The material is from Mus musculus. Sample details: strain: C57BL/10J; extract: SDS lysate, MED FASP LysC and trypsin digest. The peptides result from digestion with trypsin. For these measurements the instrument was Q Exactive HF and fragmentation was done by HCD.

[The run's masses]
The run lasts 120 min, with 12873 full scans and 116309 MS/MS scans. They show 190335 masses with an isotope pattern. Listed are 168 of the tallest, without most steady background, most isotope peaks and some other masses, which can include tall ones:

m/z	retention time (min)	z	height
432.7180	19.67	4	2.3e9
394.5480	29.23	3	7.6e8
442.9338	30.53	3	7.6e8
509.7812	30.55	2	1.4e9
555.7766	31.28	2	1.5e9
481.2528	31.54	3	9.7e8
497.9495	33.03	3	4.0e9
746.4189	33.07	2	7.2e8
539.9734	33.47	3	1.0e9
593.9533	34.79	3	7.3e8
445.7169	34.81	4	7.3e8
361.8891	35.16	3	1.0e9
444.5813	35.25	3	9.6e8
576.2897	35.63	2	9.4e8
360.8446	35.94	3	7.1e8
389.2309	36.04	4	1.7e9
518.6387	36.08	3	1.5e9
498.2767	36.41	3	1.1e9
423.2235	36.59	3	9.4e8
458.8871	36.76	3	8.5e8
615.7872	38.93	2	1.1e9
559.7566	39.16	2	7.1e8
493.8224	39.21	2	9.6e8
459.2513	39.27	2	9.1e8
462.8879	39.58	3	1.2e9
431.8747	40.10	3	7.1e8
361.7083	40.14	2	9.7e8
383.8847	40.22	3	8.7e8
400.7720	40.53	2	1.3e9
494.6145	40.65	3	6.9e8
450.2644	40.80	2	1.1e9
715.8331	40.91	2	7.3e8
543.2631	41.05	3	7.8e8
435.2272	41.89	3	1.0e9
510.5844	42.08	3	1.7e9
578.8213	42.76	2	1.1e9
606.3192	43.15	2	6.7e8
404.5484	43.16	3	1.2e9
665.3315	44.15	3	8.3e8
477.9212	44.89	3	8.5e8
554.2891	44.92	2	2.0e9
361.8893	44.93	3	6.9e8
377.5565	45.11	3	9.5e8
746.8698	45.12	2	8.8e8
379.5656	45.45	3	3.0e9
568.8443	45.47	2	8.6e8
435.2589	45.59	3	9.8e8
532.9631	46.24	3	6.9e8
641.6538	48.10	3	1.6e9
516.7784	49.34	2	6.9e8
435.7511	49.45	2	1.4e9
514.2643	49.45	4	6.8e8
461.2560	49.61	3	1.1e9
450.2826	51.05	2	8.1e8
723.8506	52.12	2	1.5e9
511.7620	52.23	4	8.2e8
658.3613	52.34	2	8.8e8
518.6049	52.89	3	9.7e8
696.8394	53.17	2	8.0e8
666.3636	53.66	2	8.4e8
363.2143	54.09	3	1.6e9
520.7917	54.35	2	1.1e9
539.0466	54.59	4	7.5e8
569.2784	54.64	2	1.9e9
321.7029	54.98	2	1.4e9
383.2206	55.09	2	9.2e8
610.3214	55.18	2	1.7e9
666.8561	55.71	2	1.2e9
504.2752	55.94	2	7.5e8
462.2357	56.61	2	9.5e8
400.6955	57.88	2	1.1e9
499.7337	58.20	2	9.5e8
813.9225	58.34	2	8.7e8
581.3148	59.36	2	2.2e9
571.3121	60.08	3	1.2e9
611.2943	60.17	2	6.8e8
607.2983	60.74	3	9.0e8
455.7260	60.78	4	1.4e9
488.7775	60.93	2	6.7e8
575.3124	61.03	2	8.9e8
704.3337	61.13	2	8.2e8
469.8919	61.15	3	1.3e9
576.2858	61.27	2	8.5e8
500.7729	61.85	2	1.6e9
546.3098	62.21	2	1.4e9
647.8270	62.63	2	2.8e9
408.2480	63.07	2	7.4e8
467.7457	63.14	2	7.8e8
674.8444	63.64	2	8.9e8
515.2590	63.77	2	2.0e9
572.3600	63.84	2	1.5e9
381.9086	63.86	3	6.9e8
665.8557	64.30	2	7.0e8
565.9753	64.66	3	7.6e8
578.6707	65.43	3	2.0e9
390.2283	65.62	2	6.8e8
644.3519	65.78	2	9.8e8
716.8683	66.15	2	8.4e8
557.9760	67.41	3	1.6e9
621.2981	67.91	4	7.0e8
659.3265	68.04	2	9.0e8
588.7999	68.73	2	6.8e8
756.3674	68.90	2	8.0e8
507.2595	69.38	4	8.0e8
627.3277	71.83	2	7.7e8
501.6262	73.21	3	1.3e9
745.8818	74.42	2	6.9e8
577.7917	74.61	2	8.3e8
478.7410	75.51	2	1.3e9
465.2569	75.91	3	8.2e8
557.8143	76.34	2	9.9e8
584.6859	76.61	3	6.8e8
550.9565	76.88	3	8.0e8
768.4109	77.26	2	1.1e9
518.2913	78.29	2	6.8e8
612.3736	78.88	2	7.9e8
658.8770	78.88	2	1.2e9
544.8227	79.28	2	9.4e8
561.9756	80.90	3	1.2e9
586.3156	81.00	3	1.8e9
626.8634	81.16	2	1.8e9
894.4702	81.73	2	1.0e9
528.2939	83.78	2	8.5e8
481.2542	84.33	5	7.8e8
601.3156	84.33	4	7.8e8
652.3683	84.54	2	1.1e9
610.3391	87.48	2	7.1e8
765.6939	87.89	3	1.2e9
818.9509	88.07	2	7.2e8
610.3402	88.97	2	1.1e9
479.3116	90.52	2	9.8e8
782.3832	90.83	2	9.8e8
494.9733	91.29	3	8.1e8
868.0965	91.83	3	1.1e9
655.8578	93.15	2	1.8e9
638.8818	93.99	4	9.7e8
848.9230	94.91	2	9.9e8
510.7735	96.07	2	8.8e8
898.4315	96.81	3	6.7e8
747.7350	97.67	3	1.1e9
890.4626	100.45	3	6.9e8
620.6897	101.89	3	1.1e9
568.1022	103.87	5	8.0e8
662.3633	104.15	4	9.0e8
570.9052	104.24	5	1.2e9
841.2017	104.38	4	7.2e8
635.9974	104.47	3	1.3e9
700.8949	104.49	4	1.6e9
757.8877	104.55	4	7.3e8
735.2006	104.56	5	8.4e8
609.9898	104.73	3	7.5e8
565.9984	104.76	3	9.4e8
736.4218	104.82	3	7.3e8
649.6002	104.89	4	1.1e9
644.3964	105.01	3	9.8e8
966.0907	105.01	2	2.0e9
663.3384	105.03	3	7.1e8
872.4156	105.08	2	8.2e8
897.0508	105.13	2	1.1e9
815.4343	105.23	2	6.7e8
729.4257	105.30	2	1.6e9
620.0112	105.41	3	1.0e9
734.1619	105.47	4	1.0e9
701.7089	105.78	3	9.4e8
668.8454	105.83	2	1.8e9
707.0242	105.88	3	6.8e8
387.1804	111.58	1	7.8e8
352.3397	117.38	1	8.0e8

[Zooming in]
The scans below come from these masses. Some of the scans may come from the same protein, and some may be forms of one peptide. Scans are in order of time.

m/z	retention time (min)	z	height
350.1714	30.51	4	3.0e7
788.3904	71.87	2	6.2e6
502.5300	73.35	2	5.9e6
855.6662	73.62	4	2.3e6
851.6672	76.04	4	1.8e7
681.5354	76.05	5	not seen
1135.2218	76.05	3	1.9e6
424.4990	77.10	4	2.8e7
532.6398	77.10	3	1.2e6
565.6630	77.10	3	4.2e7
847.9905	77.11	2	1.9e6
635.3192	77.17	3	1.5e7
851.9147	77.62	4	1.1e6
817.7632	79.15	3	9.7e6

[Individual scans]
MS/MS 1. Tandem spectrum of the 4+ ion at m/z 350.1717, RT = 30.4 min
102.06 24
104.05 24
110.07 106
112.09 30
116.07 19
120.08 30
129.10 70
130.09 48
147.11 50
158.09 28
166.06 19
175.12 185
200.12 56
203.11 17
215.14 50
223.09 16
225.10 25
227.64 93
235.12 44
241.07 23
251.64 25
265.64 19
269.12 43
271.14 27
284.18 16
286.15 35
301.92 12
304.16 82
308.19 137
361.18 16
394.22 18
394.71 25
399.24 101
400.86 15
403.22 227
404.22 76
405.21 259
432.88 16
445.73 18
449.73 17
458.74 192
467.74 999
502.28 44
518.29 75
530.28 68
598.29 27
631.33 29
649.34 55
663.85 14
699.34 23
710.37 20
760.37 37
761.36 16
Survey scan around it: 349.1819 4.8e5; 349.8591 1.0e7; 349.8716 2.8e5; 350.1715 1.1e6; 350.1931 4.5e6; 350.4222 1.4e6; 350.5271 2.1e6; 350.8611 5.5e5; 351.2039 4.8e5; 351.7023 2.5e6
Proposed peptide: TPHCFLTGHGAEK
Conf.: 90%
Could also be: none found
From: Isoaspartyl peptidase/L-asparaginase (Asrgl1, Q8C0M9)
Marked peaks: 147.11 -> y1 +K, 404.22 -> y4 +GAE, 271.14 -> y5^2 +H, 598.29 -> y6 +G, 699.34 -> y7 +T, 432.88 -> y12^3, 129.10 -> y1-H2O, 130.09 -> y1-NH3, 102.06 -> imm. E, 110.07 -> imm. H, 120.08 -> imm. F

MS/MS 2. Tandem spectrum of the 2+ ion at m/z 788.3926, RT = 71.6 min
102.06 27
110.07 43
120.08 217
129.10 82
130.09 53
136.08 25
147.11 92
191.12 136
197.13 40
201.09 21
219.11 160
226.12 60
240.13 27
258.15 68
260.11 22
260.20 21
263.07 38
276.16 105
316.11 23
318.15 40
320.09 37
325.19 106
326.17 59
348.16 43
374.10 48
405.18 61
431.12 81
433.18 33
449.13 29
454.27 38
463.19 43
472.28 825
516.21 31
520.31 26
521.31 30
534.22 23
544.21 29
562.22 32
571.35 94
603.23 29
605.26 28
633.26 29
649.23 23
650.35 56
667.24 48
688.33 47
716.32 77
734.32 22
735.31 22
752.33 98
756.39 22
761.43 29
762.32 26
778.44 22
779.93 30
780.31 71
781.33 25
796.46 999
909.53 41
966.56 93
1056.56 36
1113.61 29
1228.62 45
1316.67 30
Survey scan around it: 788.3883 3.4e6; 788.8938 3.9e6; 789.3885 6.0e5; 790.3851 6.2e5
Proposed peptide: FAEDM[Oxidation]GIPQVPVEK
Conf.: 99%
Could also be: none found
From: Isoaspartyl peptidase/L-asparaginase (Asrgl1, Q8C0M9)
Marked peaks: 147.11 -> y1 +K, 276.16 -> y2 +E, 472.28 -> y4 +PV, 571.35 -> y5 +V, 796.46 -> y7 +PQ, 966.56 -> y9 +GI, 1113.61 -> y10 +M[Oxidation], 1228.62 -> y11 +D, 219.11 -> b2 +FA, 348.16 -> b3 +E, 463.19 -> b4 +D, 667.24 -> b6 +M[Oxidation]G, 129.10 -> y1-H2O, 130.09 -> y1-NH3, 258.15 -> y2-H2O, 454.27 -> y4-H2O, 778.44 -> y7-H2O, 649.23 -> b6-H2O, 762.32 -> b7-H2O, 191.12 -> a2, 756.39 -> p-CH4SO^2, 197.13 -> internal VP, 201.09 -> internal AE, 226.12 -> internal PQ, 263.07 -> internal DM[Oxidation], 316.11 -> internal AED, 318.15 -> internal M[Oxidation]GI, 320.09 -> internal DM[Oxidation]G, 325.19 -> internal PQV, 326.17 -> internal PVE, 433.18 -> internal DM[Oxidation]GI, 449.13 -> internal EDM[Oxidation]G, 521.31 -> internal PQVPV, 650.35 -> internal PQVPVE, 102.06 -> imm. E, 120.08 -> imm. F

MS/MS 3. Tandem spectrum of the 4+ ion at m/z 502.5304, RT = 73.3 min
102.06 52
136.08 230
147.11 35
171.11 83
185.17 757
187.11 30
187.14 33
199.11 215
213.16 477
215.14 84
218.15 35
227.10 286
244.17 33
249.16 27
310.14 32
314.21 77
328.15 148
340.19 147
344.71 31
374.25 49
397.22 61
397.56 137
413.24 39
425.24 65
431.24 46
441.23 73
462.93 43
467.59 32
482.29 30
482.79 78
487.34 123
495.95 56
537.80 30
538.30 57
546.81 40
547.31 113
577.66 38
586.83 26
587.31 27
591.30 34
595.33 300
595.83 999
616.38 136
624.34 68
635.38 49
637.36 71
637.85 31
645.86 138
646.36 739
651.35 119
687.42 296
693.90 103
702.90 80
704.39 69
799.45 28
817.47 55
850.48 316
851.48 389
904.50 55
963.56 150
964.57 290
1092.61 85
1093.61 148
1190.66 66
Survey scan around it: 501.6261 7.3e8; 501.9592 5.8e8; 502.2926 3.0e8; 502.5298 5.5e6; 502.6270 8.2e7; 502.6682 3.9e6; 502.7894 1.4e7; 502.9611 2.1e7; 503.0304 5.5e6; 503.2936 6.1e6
Proposed peptide: unassigned
Seems to contain ions of: VLTPELYAELRAK (3+, m/z 501.63): 147.11 -> y1, 213.16 -> b2, 218.15 -> y2, 314.21 -> b3, 374.25 -> y3, 487.34 -> y4, 616.38 -> y5, 687.42 -> y6, 850.48 -> y7, 963.56 -> y8, 1092.61 -> y9

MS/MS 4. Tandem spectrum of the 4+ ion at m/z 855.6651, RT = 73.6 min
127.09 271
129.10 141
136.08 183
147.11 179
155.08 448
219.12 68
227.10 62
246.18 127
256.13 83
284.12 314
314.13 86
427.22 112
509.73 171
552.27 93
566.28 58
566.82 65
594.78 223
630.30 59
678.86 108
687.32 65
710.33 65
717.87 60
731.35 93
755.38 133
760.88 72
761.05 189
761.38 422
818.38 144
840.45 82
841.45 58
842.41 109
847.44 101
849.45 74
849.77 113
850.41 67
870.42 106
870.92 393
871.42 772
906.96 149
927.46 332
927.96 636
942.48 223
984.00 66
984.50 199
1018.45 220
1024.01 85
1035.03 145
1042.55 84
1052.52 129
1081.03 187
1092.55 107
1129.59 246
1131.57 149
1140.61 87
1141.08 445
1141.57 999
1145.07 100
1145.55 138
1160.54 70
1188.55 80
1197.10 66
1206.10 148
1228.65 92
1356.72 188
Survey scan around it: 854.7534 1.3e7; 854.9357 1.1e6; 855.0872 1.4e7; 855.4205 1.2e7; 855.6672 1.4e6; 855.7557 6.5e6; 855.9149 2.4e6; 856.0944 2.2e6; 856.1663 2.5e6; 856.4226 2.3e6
Proposed peptide: M[Oxidation]VGRVGDSPCIGAGGYADNNLGAVSTTGHGESILK
Conf.: 99%
Could also be: none found
From: Isoaspartyl peptidase/L-asparaginase (Asrgl1, Q8C0M9)
Marked peaks: 147.11 -> y1 +K, 840.45 -> y8, 1042.55 -> y10 +TT, 1129.59 -> y11 +S, 1228.65 -> y12 +V, 1356.72 -> y14 +GA, 678.86 -> y14^2, 849.45 -> y17^2 +NNL, 906.96 -> y18^2 +D, 942.48 -> y19^2 +A, 1024.01 -> y20^2 +Y, 1052.52 -> y21^2 +G, 1081.03 -> y22^2 +G, 1145.07 -> y24^2 +GA, 731.35 -> b7, 818.38 -> b8 +S, 1018.45 -> b10 +PC, 509.73 -> b10^2, 1188.55 -> b12 +IG, 594.78 -> b12^2, 630.30 -> b13^2 +A, 687.32 -> b15^2 +GG, 129.10 -> y1-H2O, 219.12 -> a2, 136.08 -> imm. Y

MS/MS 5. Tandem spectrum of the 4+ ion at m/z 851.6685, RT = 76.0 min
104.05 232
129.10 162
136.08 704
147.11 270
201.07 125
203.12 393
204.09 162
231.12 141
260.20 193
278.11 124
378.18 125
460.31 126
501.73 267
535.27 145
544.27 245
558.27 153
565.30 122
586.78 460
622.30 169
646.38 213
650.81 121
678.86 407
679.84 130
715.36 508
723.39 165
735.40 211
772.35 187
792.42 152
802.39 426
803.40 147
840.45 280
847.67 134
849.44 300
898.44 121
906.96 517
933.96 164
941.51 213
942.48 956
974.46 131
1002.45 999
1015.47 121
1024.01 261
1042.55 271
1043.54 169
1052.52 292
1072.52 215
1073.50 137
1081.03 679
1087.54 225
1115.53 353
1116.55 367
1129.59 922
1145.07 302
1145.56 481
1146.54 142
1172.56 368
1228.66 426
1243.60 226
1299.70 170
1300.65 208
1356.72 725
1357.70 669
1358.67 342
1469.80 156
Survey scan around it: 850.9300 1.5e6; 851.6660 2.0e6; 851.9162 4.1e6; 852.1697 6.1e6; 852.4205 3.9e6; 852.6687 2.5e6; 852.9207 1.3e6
Relative to scan 4, this peptide measures about 15.99 Da lighter. Shared peaks include that scan's y14^2, y17^2, y18^2, y19^2, y20^2, y21^2, y22^2 and y24^2. Moved by the same mass, divided by the ion's charge: that scan's b7 to 715.36, b8 to 802.39, b10 to 1002.45, b10^2 to 501.73, b12 to 1172.56.
Proposed peptide: MVGRVGDSPCIGAGGYADNNLGAVSTTGHGESILK
Conf.: 99%
Could also be: none found
From: Isoaspartyl peptidase/L-asparaginase (Asrgl1, Q8C0M9)
Marked peaks: 147.11 -> y1 +K, 260.20 -> y2 +L, 460.31 -> y4 +SI, 646.38 -> y6 +GE, 840.45 -> y8 +GH, 941.51 -> y9 +T, 1042.55 -> y10 +T, 1129.59 -> y11 +S, 565.30 -> y11^2, 1228.66 -> y12 +V, 1299.70 -> y13 +A, 1356.72 -> y14 +G, 678.86 -> y14^2, 1469.80 -> y15 +L, 735.40 -> y15^2, 792.42 -> y16^2 +N, 849.44 -> y17^2 +N, 906.96 -> y18^2 +D, 942.48 -> y19^2 +A, 1024.01 -> y20^2 +Y, 1052.52 -> y21^2 +G, 1081.03 -> y22^2 +G, 1116.55 -> y23^2 +A, 1145.07 -> y24^2 +G, 231.12 -> b2 +MV, 715.36 -> b7, 802.39 -> b8 +S, 1002.45 -> b10 +PC, 501.73 -> b10^2, 1115.53 -> b11 +I, 558.27 -> b11^2, 1172.56 -> b12 +G, 586.78 -> b12^2, 1243.60 -> b13 +A, 622.30 -> b13^2, 650.81 -> b14^2 +G, 129.10 -> y1-H2O, 898.44 -> y18-NH3^2, 933.96 -> y19-NH3^2, 1072.52 -> y22-NH3^2, 1015.47 -> b21-H2O^2, 203.12 -> a2, 974.46 -> a10, 1087.54 -> a11, 201.07 -> internal PC, 278.11 -> internal GGY, 104.05 -> imm. M, 136.08 -> imm. Y, 1145.56 -> y24^2 iso1

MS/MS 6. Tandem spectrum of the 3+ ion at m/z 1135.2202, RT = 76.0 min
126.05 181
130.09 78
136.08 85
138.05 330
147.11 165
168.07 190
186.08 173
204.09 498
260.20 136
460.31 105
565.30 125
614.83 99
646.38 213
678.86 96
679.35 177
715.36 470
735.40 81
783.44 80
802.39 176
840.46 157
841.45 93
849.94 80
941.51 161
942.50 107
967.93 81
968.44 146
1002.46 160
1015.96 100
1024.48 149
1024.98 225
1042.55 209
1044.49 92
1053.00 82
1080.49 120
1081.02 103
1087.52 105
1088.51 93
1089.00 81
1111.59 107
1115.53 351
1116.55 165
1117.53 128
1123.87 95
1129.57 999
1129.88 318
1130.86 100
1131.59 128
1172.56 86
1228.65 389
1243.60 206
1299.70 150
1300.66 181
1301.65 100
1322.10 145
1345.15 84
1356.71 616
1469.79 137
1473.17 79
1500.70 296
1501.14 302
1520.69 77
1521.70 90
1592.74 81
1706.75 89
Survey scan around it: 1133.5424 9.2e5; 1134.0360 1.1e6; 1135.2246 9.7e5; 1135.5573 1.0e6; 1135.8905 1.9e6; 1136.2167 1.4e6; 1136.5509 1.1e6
The same neutral mass as scan 5, in a different charge state and at about the same time. The peaks in common include that scan's y12, y13, y14, y14^2, y15, y15^2, y22^2 and y23^2.
Proposed peptide: MVGRVGDSPCIGAGGYADNNLGAVSTTGHGESILK
Conf.: 99%
Could also be: none found
From: Isoaspartyl peptidase/L-asparaginase (Asrgl1, Q8C0M9)
Marked peaks: 147.11 -> y1 +K, 260.20 -> y2 +L, 460.31 -> y4 +SI, 646.38 -> y6 +GE, 783.44 -> y7 +H, 840.46 -> y8 +G, 941.51 -> y9 +T, 1042.55 -> y10 +T, 1129.57 -> y11 +S, 565.30 -> y11^2, 1228.65 -> y12 +V, 614.83 -> y12^2, 1299.70 -> y13 +A, 1356.71 -> y14 +G, 678.86 -> y14^2, 1469.79 -> y15 +L, 735.40 -> y15^2, 1081.02 -> y22^2, 1116.55 -> y23^2 +A, 1301.65 -> y27^2, 1345.15 -> y28^2 +S, 715.36 -> b7, 802.39 -> b8 +S, 1002.46 -> b10 +PC, 1115.53 -> b11 +I, 1172.56 -> b12 +G, 1243.60 -> b13 +A, 1520.69 -> b16 +GGY, 1706.75 -> b18 +AD, 967.93 -> b20^2 +NN, 1024.48 -> b21^2 +L, 1088.51 -> b23^2 +GA, 130.09 -> y1-NH3, 1111.59 -> y11-H2O, 1015.96 -> b21-NH3^2, 136.08 -> imm. Y, 968.44 -> b20^2 iso1, 1024.98 -> b21^2 iso1, 1521.70 -> b16 iso1

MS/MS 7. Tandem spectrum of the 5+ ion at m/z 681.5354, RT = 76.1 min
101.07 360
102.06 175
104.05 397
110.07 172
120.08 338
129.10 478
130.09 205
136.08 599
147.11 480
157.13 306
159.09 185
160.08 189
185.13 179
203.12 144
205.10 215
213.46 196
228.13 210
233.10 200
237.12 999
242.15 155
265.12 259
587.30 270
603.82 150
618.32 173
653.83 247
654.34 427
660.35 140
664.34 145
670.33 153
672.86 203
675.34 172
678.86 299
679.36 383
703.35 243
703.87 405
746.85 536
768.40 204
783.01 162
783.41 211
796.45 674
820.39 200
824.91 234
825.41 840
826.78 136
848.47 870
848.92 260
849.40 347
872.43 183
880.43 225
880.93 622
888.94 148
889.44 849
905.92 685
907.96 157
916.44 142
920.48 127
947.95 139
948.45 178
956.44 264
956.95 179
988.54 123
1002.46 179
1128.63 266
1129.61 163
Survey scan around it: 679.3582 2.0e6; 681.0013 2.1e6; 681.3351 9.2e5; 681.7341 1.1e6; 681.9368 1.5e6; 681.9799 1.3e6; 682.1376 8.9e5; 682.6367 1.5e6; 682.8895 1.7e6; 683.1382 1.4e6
Same neutral mass as scan 6, in a different charge state and at about the same time. Recurring here: scan 6's b10, y1 and y14^2.
Proposed peptide: MVGRVGDSPCIGAGGYADNNLGAVSTTGHGESILK
Conf.: 60%
Could also be: something else (40%)
From: Isoaspartyl peptidase/L-asparaginase (Asrgl1, Q8C0M9), if the peptide is right
Marked peaks: 147.11 -> y1 +K, 1129.61 -> y11, 678.86 -> y14^2 +GAV, 1002.46 -> b10, 129.10 -> y1-H2O, 130.09 -> y1-NH3, 783.41 -> y16-H2O^2, 670.33 -> b15-H2O^2, 203.12 -> a2, 102.06 -> imm. E, 104.05 -> imm. M, 110.07 -> imm. H, 136.08 -> imm. Y, 679.36 -> y14^2 iso1

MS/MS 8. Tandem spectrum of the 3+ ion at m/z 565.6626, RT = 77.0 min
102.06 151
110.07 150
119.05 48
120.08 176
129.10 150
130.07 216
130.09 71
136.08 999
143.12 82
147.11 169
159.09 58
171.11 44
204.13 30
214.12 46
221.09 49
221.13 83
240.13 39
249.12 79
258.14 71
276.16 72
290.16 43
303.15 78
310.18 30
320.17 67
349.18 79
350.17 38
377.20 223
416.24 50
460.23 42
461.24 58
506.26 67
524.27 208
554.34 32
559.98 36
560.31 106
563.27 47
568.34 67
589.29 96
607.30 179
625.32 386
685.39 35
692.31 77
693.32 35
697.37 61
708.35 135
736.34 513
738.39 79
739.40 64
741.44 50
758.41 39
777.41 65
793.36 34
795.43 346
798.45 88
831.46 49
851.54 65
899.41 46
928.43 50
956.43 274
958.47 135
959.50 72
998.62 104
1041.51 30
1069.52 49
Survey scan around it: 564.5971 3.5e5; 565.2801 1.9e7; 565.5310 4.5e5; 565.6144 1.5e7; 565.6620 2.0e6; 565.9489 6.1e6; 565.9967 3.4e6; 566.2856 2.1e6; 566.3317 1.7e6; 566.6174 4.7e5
Proposed peptide: VNLARLALFHVEQGK
Conf.: 99%
Could also be: none found
From: Isoaspartyl peptidase/L-asparaginase (Asrgl1, Q8C0M9)
Marked peaks: 147.11 -> y1 +K, 204.13 -> y2 +G, 461.24 -> y4 +EQ, 560.31 -> y5 +V, 697.37 -> y6 +H, 349.18 -> y6^2, 741.44 -> y13^2, 798.45 -> y14^2 +N, 214.12 -> b2 +VN, 554.34 -> b5 +LAR, 851.54 -> b8 +LAL, 998.62 -> b9 +F, 568.34 -> b10^2 +H, 129.10 -> y1-H2O, 130.09 -> y1-NH3, 506.26 -> y9-NH3^2, 310.18 -> b3-NH3, 559.98 -> p-NH3^3, 102.06 -> imm. E, 110.07 -> imm. H, 120.08 -> imm. F
Probable co-eluting peptide: YRWTEYGLTFTEK (3+, m/z 565.28): 276.16 -> y2, 320.17 -> b2, 377.20 -> y3, 524.27 -> y4, 607.30 -> b4, 625.32 -> y5, 736.34 -> b5, 795.43 -> y7, 899.41 -> b6, 956.43 -> b7, 1069.52 -> b8

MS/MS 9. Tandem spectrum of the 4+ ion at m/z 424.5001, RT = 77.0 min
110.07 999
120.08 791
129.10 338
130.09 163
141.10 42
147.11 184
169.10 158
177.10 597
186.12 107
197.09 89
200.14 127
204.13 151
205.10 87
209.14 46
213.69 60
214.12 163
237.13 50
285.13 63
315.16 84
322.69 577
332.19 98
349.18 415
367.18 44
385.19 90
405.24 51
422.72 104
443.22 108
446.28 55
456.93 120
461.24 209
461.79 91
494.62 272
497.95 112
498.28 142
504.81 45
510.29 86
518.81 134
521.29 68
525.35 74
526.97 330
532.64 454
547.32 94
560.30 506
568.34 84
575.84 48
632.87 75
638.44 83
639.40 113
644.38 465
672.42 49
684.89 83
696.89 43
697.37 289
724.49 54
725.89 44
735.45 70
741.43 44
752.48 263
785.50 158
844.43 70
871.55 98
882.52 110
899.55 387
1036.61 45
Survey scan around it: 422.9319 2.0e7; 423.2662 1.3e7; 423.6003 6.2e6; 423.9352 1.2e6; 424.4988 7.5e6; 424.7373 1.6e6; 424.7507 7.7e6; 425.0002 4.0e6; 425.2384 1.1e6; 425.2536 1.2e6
Same neutral mass as scan 8, in a different charge state and at about the same time. Shared peaks include that scan's b10^2, y1, y2, y4, y5, y6, y6^2 and y13^2.
Proposed peptide: VNLARLALFHVEQGK
Conf.: 99%
Could also be: none found
From: Isoaspartyl peptidase/L-asparaginase (Asrgl1, Q8C0M9)
Marked peaks: 147.11 -> y1 +K, 204.13 -> y2 +G, 332.19 -> y3 +Q, 461.24 -> y4 +E, 560.30 -> y5 +V, 697.37 -> y6 +H, 349.18 -> y6^2, 844.43 -> y7 +F, 422.72 -> y7^2, 684.89 -> y12^2, 456.93 -> y12^3, 741.43 -> y13^2 +L, 494.62 -> y13^3, 532.64 -> y14^3 +N, 214.12 -> b2 +VN, 568.34 -> b10^2, 497.95 -> b13^3 +VEQ, 129.10 -> y1-H2O, 130.09 -> y1-NH3, 315.16 -> y3-NH3, 443.22 -> y4-H2O, 197.09 -> b2-NH3, 186.12 -> a2, 209.14 -> internal HV-CO, 237.13 -> internal HV, 285.13 -> internal FH, 110.07 -> imm. H, 120.08 -> imm. F, 498.28 -> b13^3 iso1

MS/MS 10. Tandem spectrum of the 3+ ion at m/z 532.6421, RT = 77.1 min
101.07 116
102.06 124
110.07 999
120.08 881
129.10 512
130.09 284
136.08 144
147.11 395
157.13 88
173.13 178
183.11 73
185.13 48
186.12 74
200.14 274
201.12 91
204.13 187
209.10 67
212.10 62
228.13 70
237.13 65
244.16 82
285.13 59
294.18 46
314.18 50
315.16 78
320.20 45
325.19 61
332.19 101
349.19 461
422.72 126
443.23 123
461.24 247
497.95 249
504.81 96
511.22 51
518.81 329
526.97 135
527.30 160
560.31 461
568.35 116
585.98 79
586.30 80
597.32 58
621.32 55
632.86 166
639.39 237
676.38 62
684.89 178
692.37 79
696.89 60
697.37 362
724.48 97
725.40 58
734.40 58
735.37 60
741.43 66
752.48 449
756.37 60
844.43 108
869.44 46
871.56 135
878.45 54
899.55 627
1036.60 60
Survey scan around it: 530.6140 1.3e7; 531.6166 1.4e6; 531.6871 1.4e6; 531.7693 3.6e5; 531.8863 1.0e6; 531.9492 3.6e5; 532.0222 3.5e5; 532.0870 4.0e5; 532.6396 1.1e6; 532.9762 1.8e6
Compared with scan 8, the neutral mass is about 99.06 Da lighter. The two peak together, so the shorter may have broken off the longer in the ion source. Recurring here: scan 8's y1, y2, y4, y5, y6, y6^2 and y13^2. Shifted by that mass, divided by the ion's charge: scan 8's b8 to 752.48 (b7 here), b9 to 899.55 (b8 here), b10^2 to 518.81 (b9^2 here).
Proposed peptide: NLARLALFHVEQGK
Conf.: 99%
Could also be: none found
From: Isoaspartyl peptidase/L-asparaginase (Asrgl1, Q8C0M9)
Marked peaks: 147.11 -> y1 +K, 204.13 -> y2 +G, 332.19 -> y3 +Q, 461.24 -> y4 +E, 560.31 -> y5 +V, 697.37 -> y6 +H, 349.19 -> y6^2, 844.43 -> y7 +F, 422.72 -> y7^2, 684.89 -> y12^2, 741.43 -> y13^2 +L, 228.13 -> b2 +NL, 639.39 -> b6, 320.20 -> b6^2, 752.48 -> b7 +L, 899.55 -> b8 +F, 1036.60 -> b9 +H, 518.81 -> b9^2, 632.86 -> b11^2 +VE, 696.89 -> b12^2 +Q, 725.40 -> b13^2 +G, 129.10 -> y1-H2O, 130.09 -> y1-NH3, 186.12 -> y2-H2O, 314.18 -> y3-H2O, 315.16 -> y3-NH3, 443.23 -> y4-H2O, 676.38 -> y12-NH3^2, 200.14 -> a2, 724.48 -> a7, 871.56 -> a8, 526.97 -> p-NH3^3, 157.13 -> internal LA-CO, 185.13 -> internal LA, 237.13 -> internal HV, 285.13 -> internal FH, 101.07 -> imm. Q, 102.06 -> imm. E, 110.07 -> imm. H, 120.08 -> imm. F, 527.30 -> p-NH3^3 iso1

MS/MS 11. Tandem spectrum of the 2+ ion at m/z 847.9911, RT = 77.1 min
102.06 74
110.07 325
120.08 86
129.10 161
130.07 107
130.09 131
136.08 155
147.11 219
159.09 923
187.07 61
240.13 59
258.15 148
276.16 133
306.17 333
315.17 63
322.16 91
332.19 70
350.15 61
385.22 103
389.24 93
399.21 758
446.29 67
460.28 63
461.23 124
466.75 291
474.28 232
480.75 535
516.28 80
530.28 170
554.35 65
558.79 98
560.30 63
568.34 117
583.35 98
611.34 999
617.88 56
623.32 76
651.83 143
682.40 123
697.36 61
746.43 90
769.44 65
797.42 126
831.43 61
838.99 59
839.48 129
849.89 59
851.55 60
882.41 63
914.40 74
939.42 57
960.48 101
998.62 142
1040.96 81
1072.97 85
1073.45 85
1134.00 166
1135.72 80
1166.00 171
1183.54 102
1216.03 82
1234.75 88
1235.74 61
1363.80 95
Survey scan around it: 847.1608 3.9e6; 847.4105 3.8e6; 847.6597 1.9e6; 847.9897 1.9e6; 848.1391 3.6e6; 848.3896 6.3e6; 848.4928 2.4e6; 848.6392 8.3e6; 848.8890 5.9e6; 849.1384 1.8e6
The same neutral mass as scan 8, at another charge and at about the same time. Shared peaks include scan 8's b5, b8, b9, b10^2, y1, y4, y5 and y6.
Proposed peptide: VNLARLALFHVEQGK
Conf.: 99%
Could also be: none found
From: Isoaspartyl peptidase/L-asparaginase (Asrgl1, Q8C0M9)
Marked peaks: 147.11 -> y1 +K, 332.19 -> y3 +QG, 461.23 -> y4 +E, 560.30 -> y5 +V, 697.36 -> y6 +H, 554.35 -> b5, 851.55 -> b8 +LAL, 998.62 -> b9 +F, 568.34 -> b10^2 +H, 1234.75 -> b11 +V, 617.88 -> b11^2, 1363.80 -> b12 +E, 682.40 -> b12^2, 746.43 -> b13^2 +Q, 129.10 -> y1-H2O, 130.09 -> y1-NH3, 315.17 -> y3-NH3, 838.99 -> p-H2O^2, 839.48 -> p-NH3^2, 102.06 -> imm. E, 110.07 -> imm. H, 120.08 -> imm. F
Probable co-eluting peptide: RAFVHWYVGEGM[Oxidation]EEGEFSEAREDMAALEK (4+, m/z 848.14): 276.16 -> y2, 389.24 -> y3, 460.28 -> y4, 474.28 -> b4, 611.34 -> b5, 797.42 -> b6, 960.48 -> b7

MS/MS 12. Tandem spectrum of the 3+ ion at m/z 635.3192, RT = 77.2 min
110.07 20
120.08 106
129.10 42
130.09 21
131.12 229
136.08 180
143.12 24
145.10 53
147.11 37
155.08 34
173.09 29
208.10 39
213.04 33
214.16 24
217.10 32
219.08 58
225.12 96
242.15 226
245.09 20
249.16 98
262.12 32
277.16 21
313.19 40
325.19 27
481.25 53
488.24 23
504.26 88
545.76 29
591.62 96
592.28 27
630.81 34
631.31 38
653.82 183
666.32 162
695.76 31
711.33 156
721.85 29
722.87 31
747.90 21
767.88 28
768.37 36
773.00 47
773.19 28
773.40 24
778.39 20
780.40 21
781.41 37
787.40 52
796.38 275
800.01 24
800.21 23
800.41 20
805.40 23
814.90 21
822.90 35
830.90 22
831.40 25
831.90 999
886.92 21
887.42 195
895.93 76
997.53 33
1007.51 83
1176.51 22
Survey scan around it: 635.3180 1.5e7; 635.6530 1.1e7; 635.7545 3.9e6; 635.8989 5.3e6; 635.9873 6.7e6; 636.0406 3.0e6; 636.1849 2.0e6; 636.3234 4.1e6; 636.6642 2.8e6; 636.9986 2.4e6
Proposed peptide: LQAGIDLCETRTRDLPC
Conf.: 99%
Could also be: none found
From: Isoaspartyl peptidase/L-asparaginase (Asrgl1, Q8C0M9)
Marked peaks: 219.08 -> y2 +PC, 481.25 -> y8^2, 653.82 -> y11^2 +LCE, 711.33 -> y12^2 +D, 767.88 -> y13^2 +I, 796.38 -> y14^2 +G, 831.90 -> y15^2 +A, 895.93 -> y16^2 +Q, 242.15 -> b2 +LQ, 313.19 -> b3 +A, 1176.51 -> y10-NH3, 822.90 -> y15-H2O^2, 886.92 -> y16-H2O^2, 887.42 -> y16-NH3^2, 225.12 -> b2-NH3, 214.16 -> a2, 768.37 -> y13^2 iso1

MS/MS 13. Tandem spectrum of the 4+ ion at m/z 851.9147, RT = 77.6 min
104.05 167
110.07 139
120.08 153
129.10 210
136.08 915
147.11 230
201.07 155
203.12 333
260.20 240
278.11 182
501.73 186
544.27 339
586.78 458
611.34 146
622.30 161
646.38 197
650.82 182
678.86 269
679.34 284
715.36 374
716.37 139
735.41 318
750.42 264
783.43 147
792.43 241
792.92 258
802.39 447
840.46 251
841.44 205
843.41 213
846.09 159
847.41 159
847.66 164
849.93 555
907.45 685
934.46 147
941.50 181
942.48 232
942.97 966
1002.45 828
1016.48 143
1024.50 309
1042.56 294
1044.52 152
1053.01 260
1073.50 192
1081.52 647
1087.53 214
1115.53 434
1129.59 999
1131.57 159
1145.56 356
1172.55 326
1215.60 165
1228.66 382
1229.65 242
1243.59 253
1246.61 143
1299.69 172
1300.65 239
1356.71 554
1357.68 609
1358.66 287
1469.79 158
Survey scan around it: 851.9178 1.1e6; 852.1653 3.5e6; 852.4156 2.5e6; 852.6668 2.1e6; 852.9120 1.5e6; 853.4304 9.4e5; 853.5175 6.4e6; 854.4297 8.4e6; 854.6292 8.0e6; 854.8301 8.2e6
Against scan 5, this peptide measures about 0.98 Da heavier. Recurring here: that scan's y11, y12, y13, y14, y14^2, y15, y15^2 and y16^2. Moved by the same mass, divided by the ion's charge: scan 5's y17^2 to 849.93, y18^2 to 907.45, y19^2 to 942.97, y20^2 to 1024.50, y21^2 to 1053.01.
Proposed peptide: MVGRVGDSPCIGAGGYADN[Deamidated]NLGAVSTTGHGESILK
Conf.: 60%
Could also be: MVGRVGDSPCIGAGGYADNN[Deamidated]LGAVSTTGHGESILK (40%)
From: Isoaspartyl peptidase/L-asparaginase (Asrgl1, Q8C0M9)
Marked peaks for the leading candidate: 147.11 -> y1 +K, 260.20 -> y2 +L, 646.38 -> y6, 783.43 -> y7 +H, 840.46 -> y8 +G, 941.50 -> y9 +T, 1042.56 -> y10 +T, 1129.59 -> y11 +S, 1228.66 -> y12 +V, 1299.69 -> y13 +A, 1356.71 -> y14 +G, 678.86 -> y14^2, 1469.79 -> y15 +L, 735.41 -> y15^2, 792.43 -> y16^2 +N, 849.93 -> y17^2 +N[Deamidated], 907.45 -> y18^2 +D, 942.97 -> y19^2 +A, 1024.50 -> y20^2 +Y, 1053.01 -> y21^2 +G, 1081.52 -> y22^2 +G, 1145.56 -> y24^2 +GA, 715.36 -> b7, 802.39 -> b8 +S, 1002.45 -> b10 +PC, 501.73 -> b10^2, 1115.53 -> b11 +I, 1172.55 -> b12 +G, 586.78 -> b12^2, 1243.59 -> b13 +A, 622.30 -> b13^2, 650.82 -> b14^2 +G, 129.10 -> y1-H2O, 934.46 -> y19-NH3^2, 1044.52 -> y21-NH3^2, 203.12 -> a2, 1087.53 -> a11, 1215.60 -> a13, 847.41 -> p-H2O^4, 847.66 -> p-NH3^4, 201.07 -> internal PC, 278.11 -> internal GGY, 104.05 -> imm. M, 110.07 -> imm. H, 136.08 -> imm. Y, 792.92 -> y16^2 iso1

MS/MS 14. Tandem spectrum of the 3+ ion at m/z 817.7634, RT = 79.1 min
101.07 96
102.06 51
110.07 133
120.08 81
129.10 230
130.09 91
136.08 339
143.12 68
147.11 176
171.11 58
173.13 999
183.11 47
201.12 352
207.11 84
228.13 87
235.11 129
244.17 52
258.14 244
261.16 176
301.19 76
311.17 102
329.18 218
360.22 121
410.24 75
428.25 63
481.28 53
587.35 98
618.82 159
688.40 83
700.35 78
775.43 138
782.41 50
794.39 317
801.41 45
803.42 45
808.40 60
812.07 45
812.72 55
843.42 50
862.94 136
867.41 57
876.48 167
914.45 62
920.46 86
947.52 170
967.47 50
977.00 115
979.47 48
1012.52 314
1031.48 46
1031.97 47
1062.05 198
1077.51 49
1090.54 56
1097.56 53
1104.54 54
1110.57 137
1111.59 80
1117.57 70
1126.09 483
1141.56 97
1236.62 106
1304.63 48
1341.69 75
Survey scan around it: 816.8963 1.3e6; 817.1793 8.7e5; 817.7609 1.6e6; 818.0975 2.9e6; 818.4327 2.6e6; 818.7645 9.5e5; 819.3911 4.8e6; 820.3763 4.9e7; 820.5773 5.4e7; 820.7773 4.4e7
Proposed peptide: TVGAVALDCRGNLAYATSTGGIVNK
Conf.: 99%
Could also be: none found
From: Isoaspartyl peptidase/L-asparaginase (Asrgl1, Q8C0M9)
Marked peaks: 147.11 -> y1 +K, 261.16 -> y2 +N, 360.22 -> y3 +V, 587.35 -> y6 +GGI, 688.40 -> y7 +T, 775.43 -> y8 +S, 876.48 -> y9 +T, 947.52 -> y10 +A, 1110.57 -> y11 +Y, 862.94 -> y17^2, 920.46 -> y18^2 +D, 977.00 -> y19^2 +L, 1012.52 -> y20^2 +A, 1062.05 -> y21^2 +V, 1097.56 -> y22^2 +A, 1126.09 -> y23^2 +G, 201.12 -> b2 +TV, 258.14 -> b3 +G, 329.18 -> b4 +A, 428.25 -> b5 +V, 1341.69 -> b14, 129.10 -> y1-H2O, 130.09 -> y1-NH3, 1117.57 -> y23-NH3^2, 183.11 -> b2-H2O, 311.17 -> b4-H2O, 410.24 -> b5-H2O, 481.28 -> b6-H2O, 173.13 -> a2, 301.19 -> a4, 143.12 -> internal AV-CO, 171.11 -> internal AV, 207.11 -> internal AY-CO, 228.13 -> internal NL, 235.11 -> internal AY, 136.08 -> imm. Y

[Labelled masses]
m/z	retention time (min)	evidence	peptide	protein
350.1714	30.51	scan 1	TPHCFLTGHGAEK	Asrgl1
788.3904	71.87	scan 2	FAEDM[Oxidation]GIPQVPVEK	Asrgl1
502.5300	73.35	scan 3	not assigned	-
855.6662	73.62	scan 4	M[Oxidation]VGRVGDSPCIGAGGYADNNLGAVSTTGHGESILK	Asrgl1
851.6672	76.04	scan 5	MVGRVGDSPCIGAGGYADNNLGAVSTTGHGESILK	Asrgl1
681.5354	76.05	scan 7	MVGRVGDSPCIGAGGYADNNLGAVSTTGHGESILK (uncertain)	Asrgl1, if the peptide is right
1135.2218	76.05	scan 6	MVGRVGDSPCIGAGGYADNNLGAVSTTGHGESILK	Asrgl1
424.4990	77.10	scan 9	VNLARLALFHVEQGK	Asrgl1
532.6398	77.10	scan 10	NLARLALFHVEQGK	Asrgl1
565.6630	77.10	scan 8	VNLARLALFHVEQGK	Asrgl1
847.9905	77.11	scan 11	VNLARLALFHVEQGK	Asrgl1
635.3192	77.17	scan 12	LQAGIDLCETRTRDLPC	Asrgl1
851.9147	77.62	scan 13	MVGRVGDSPCIGAGGYADN[Deamidated]NLGAVSTTGHGESILK (site uncertain)	Asrgl1
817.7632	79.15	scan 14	TVGAVALDCRGNLAYATSTGGIVNK	Asrgl1

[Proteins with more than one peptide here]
- Scans 1, 2, 4, 5, 6, 8, 9, 10, 11, 12, 13 and 14: 7 peptides of Isoaspartyl peptidase/L-asparaginase (Asrgl1, Q8C0M9). These scans cover residues 129-155, 185-259 and 310-326 of its 326 residues. Scan 7 may belong here too.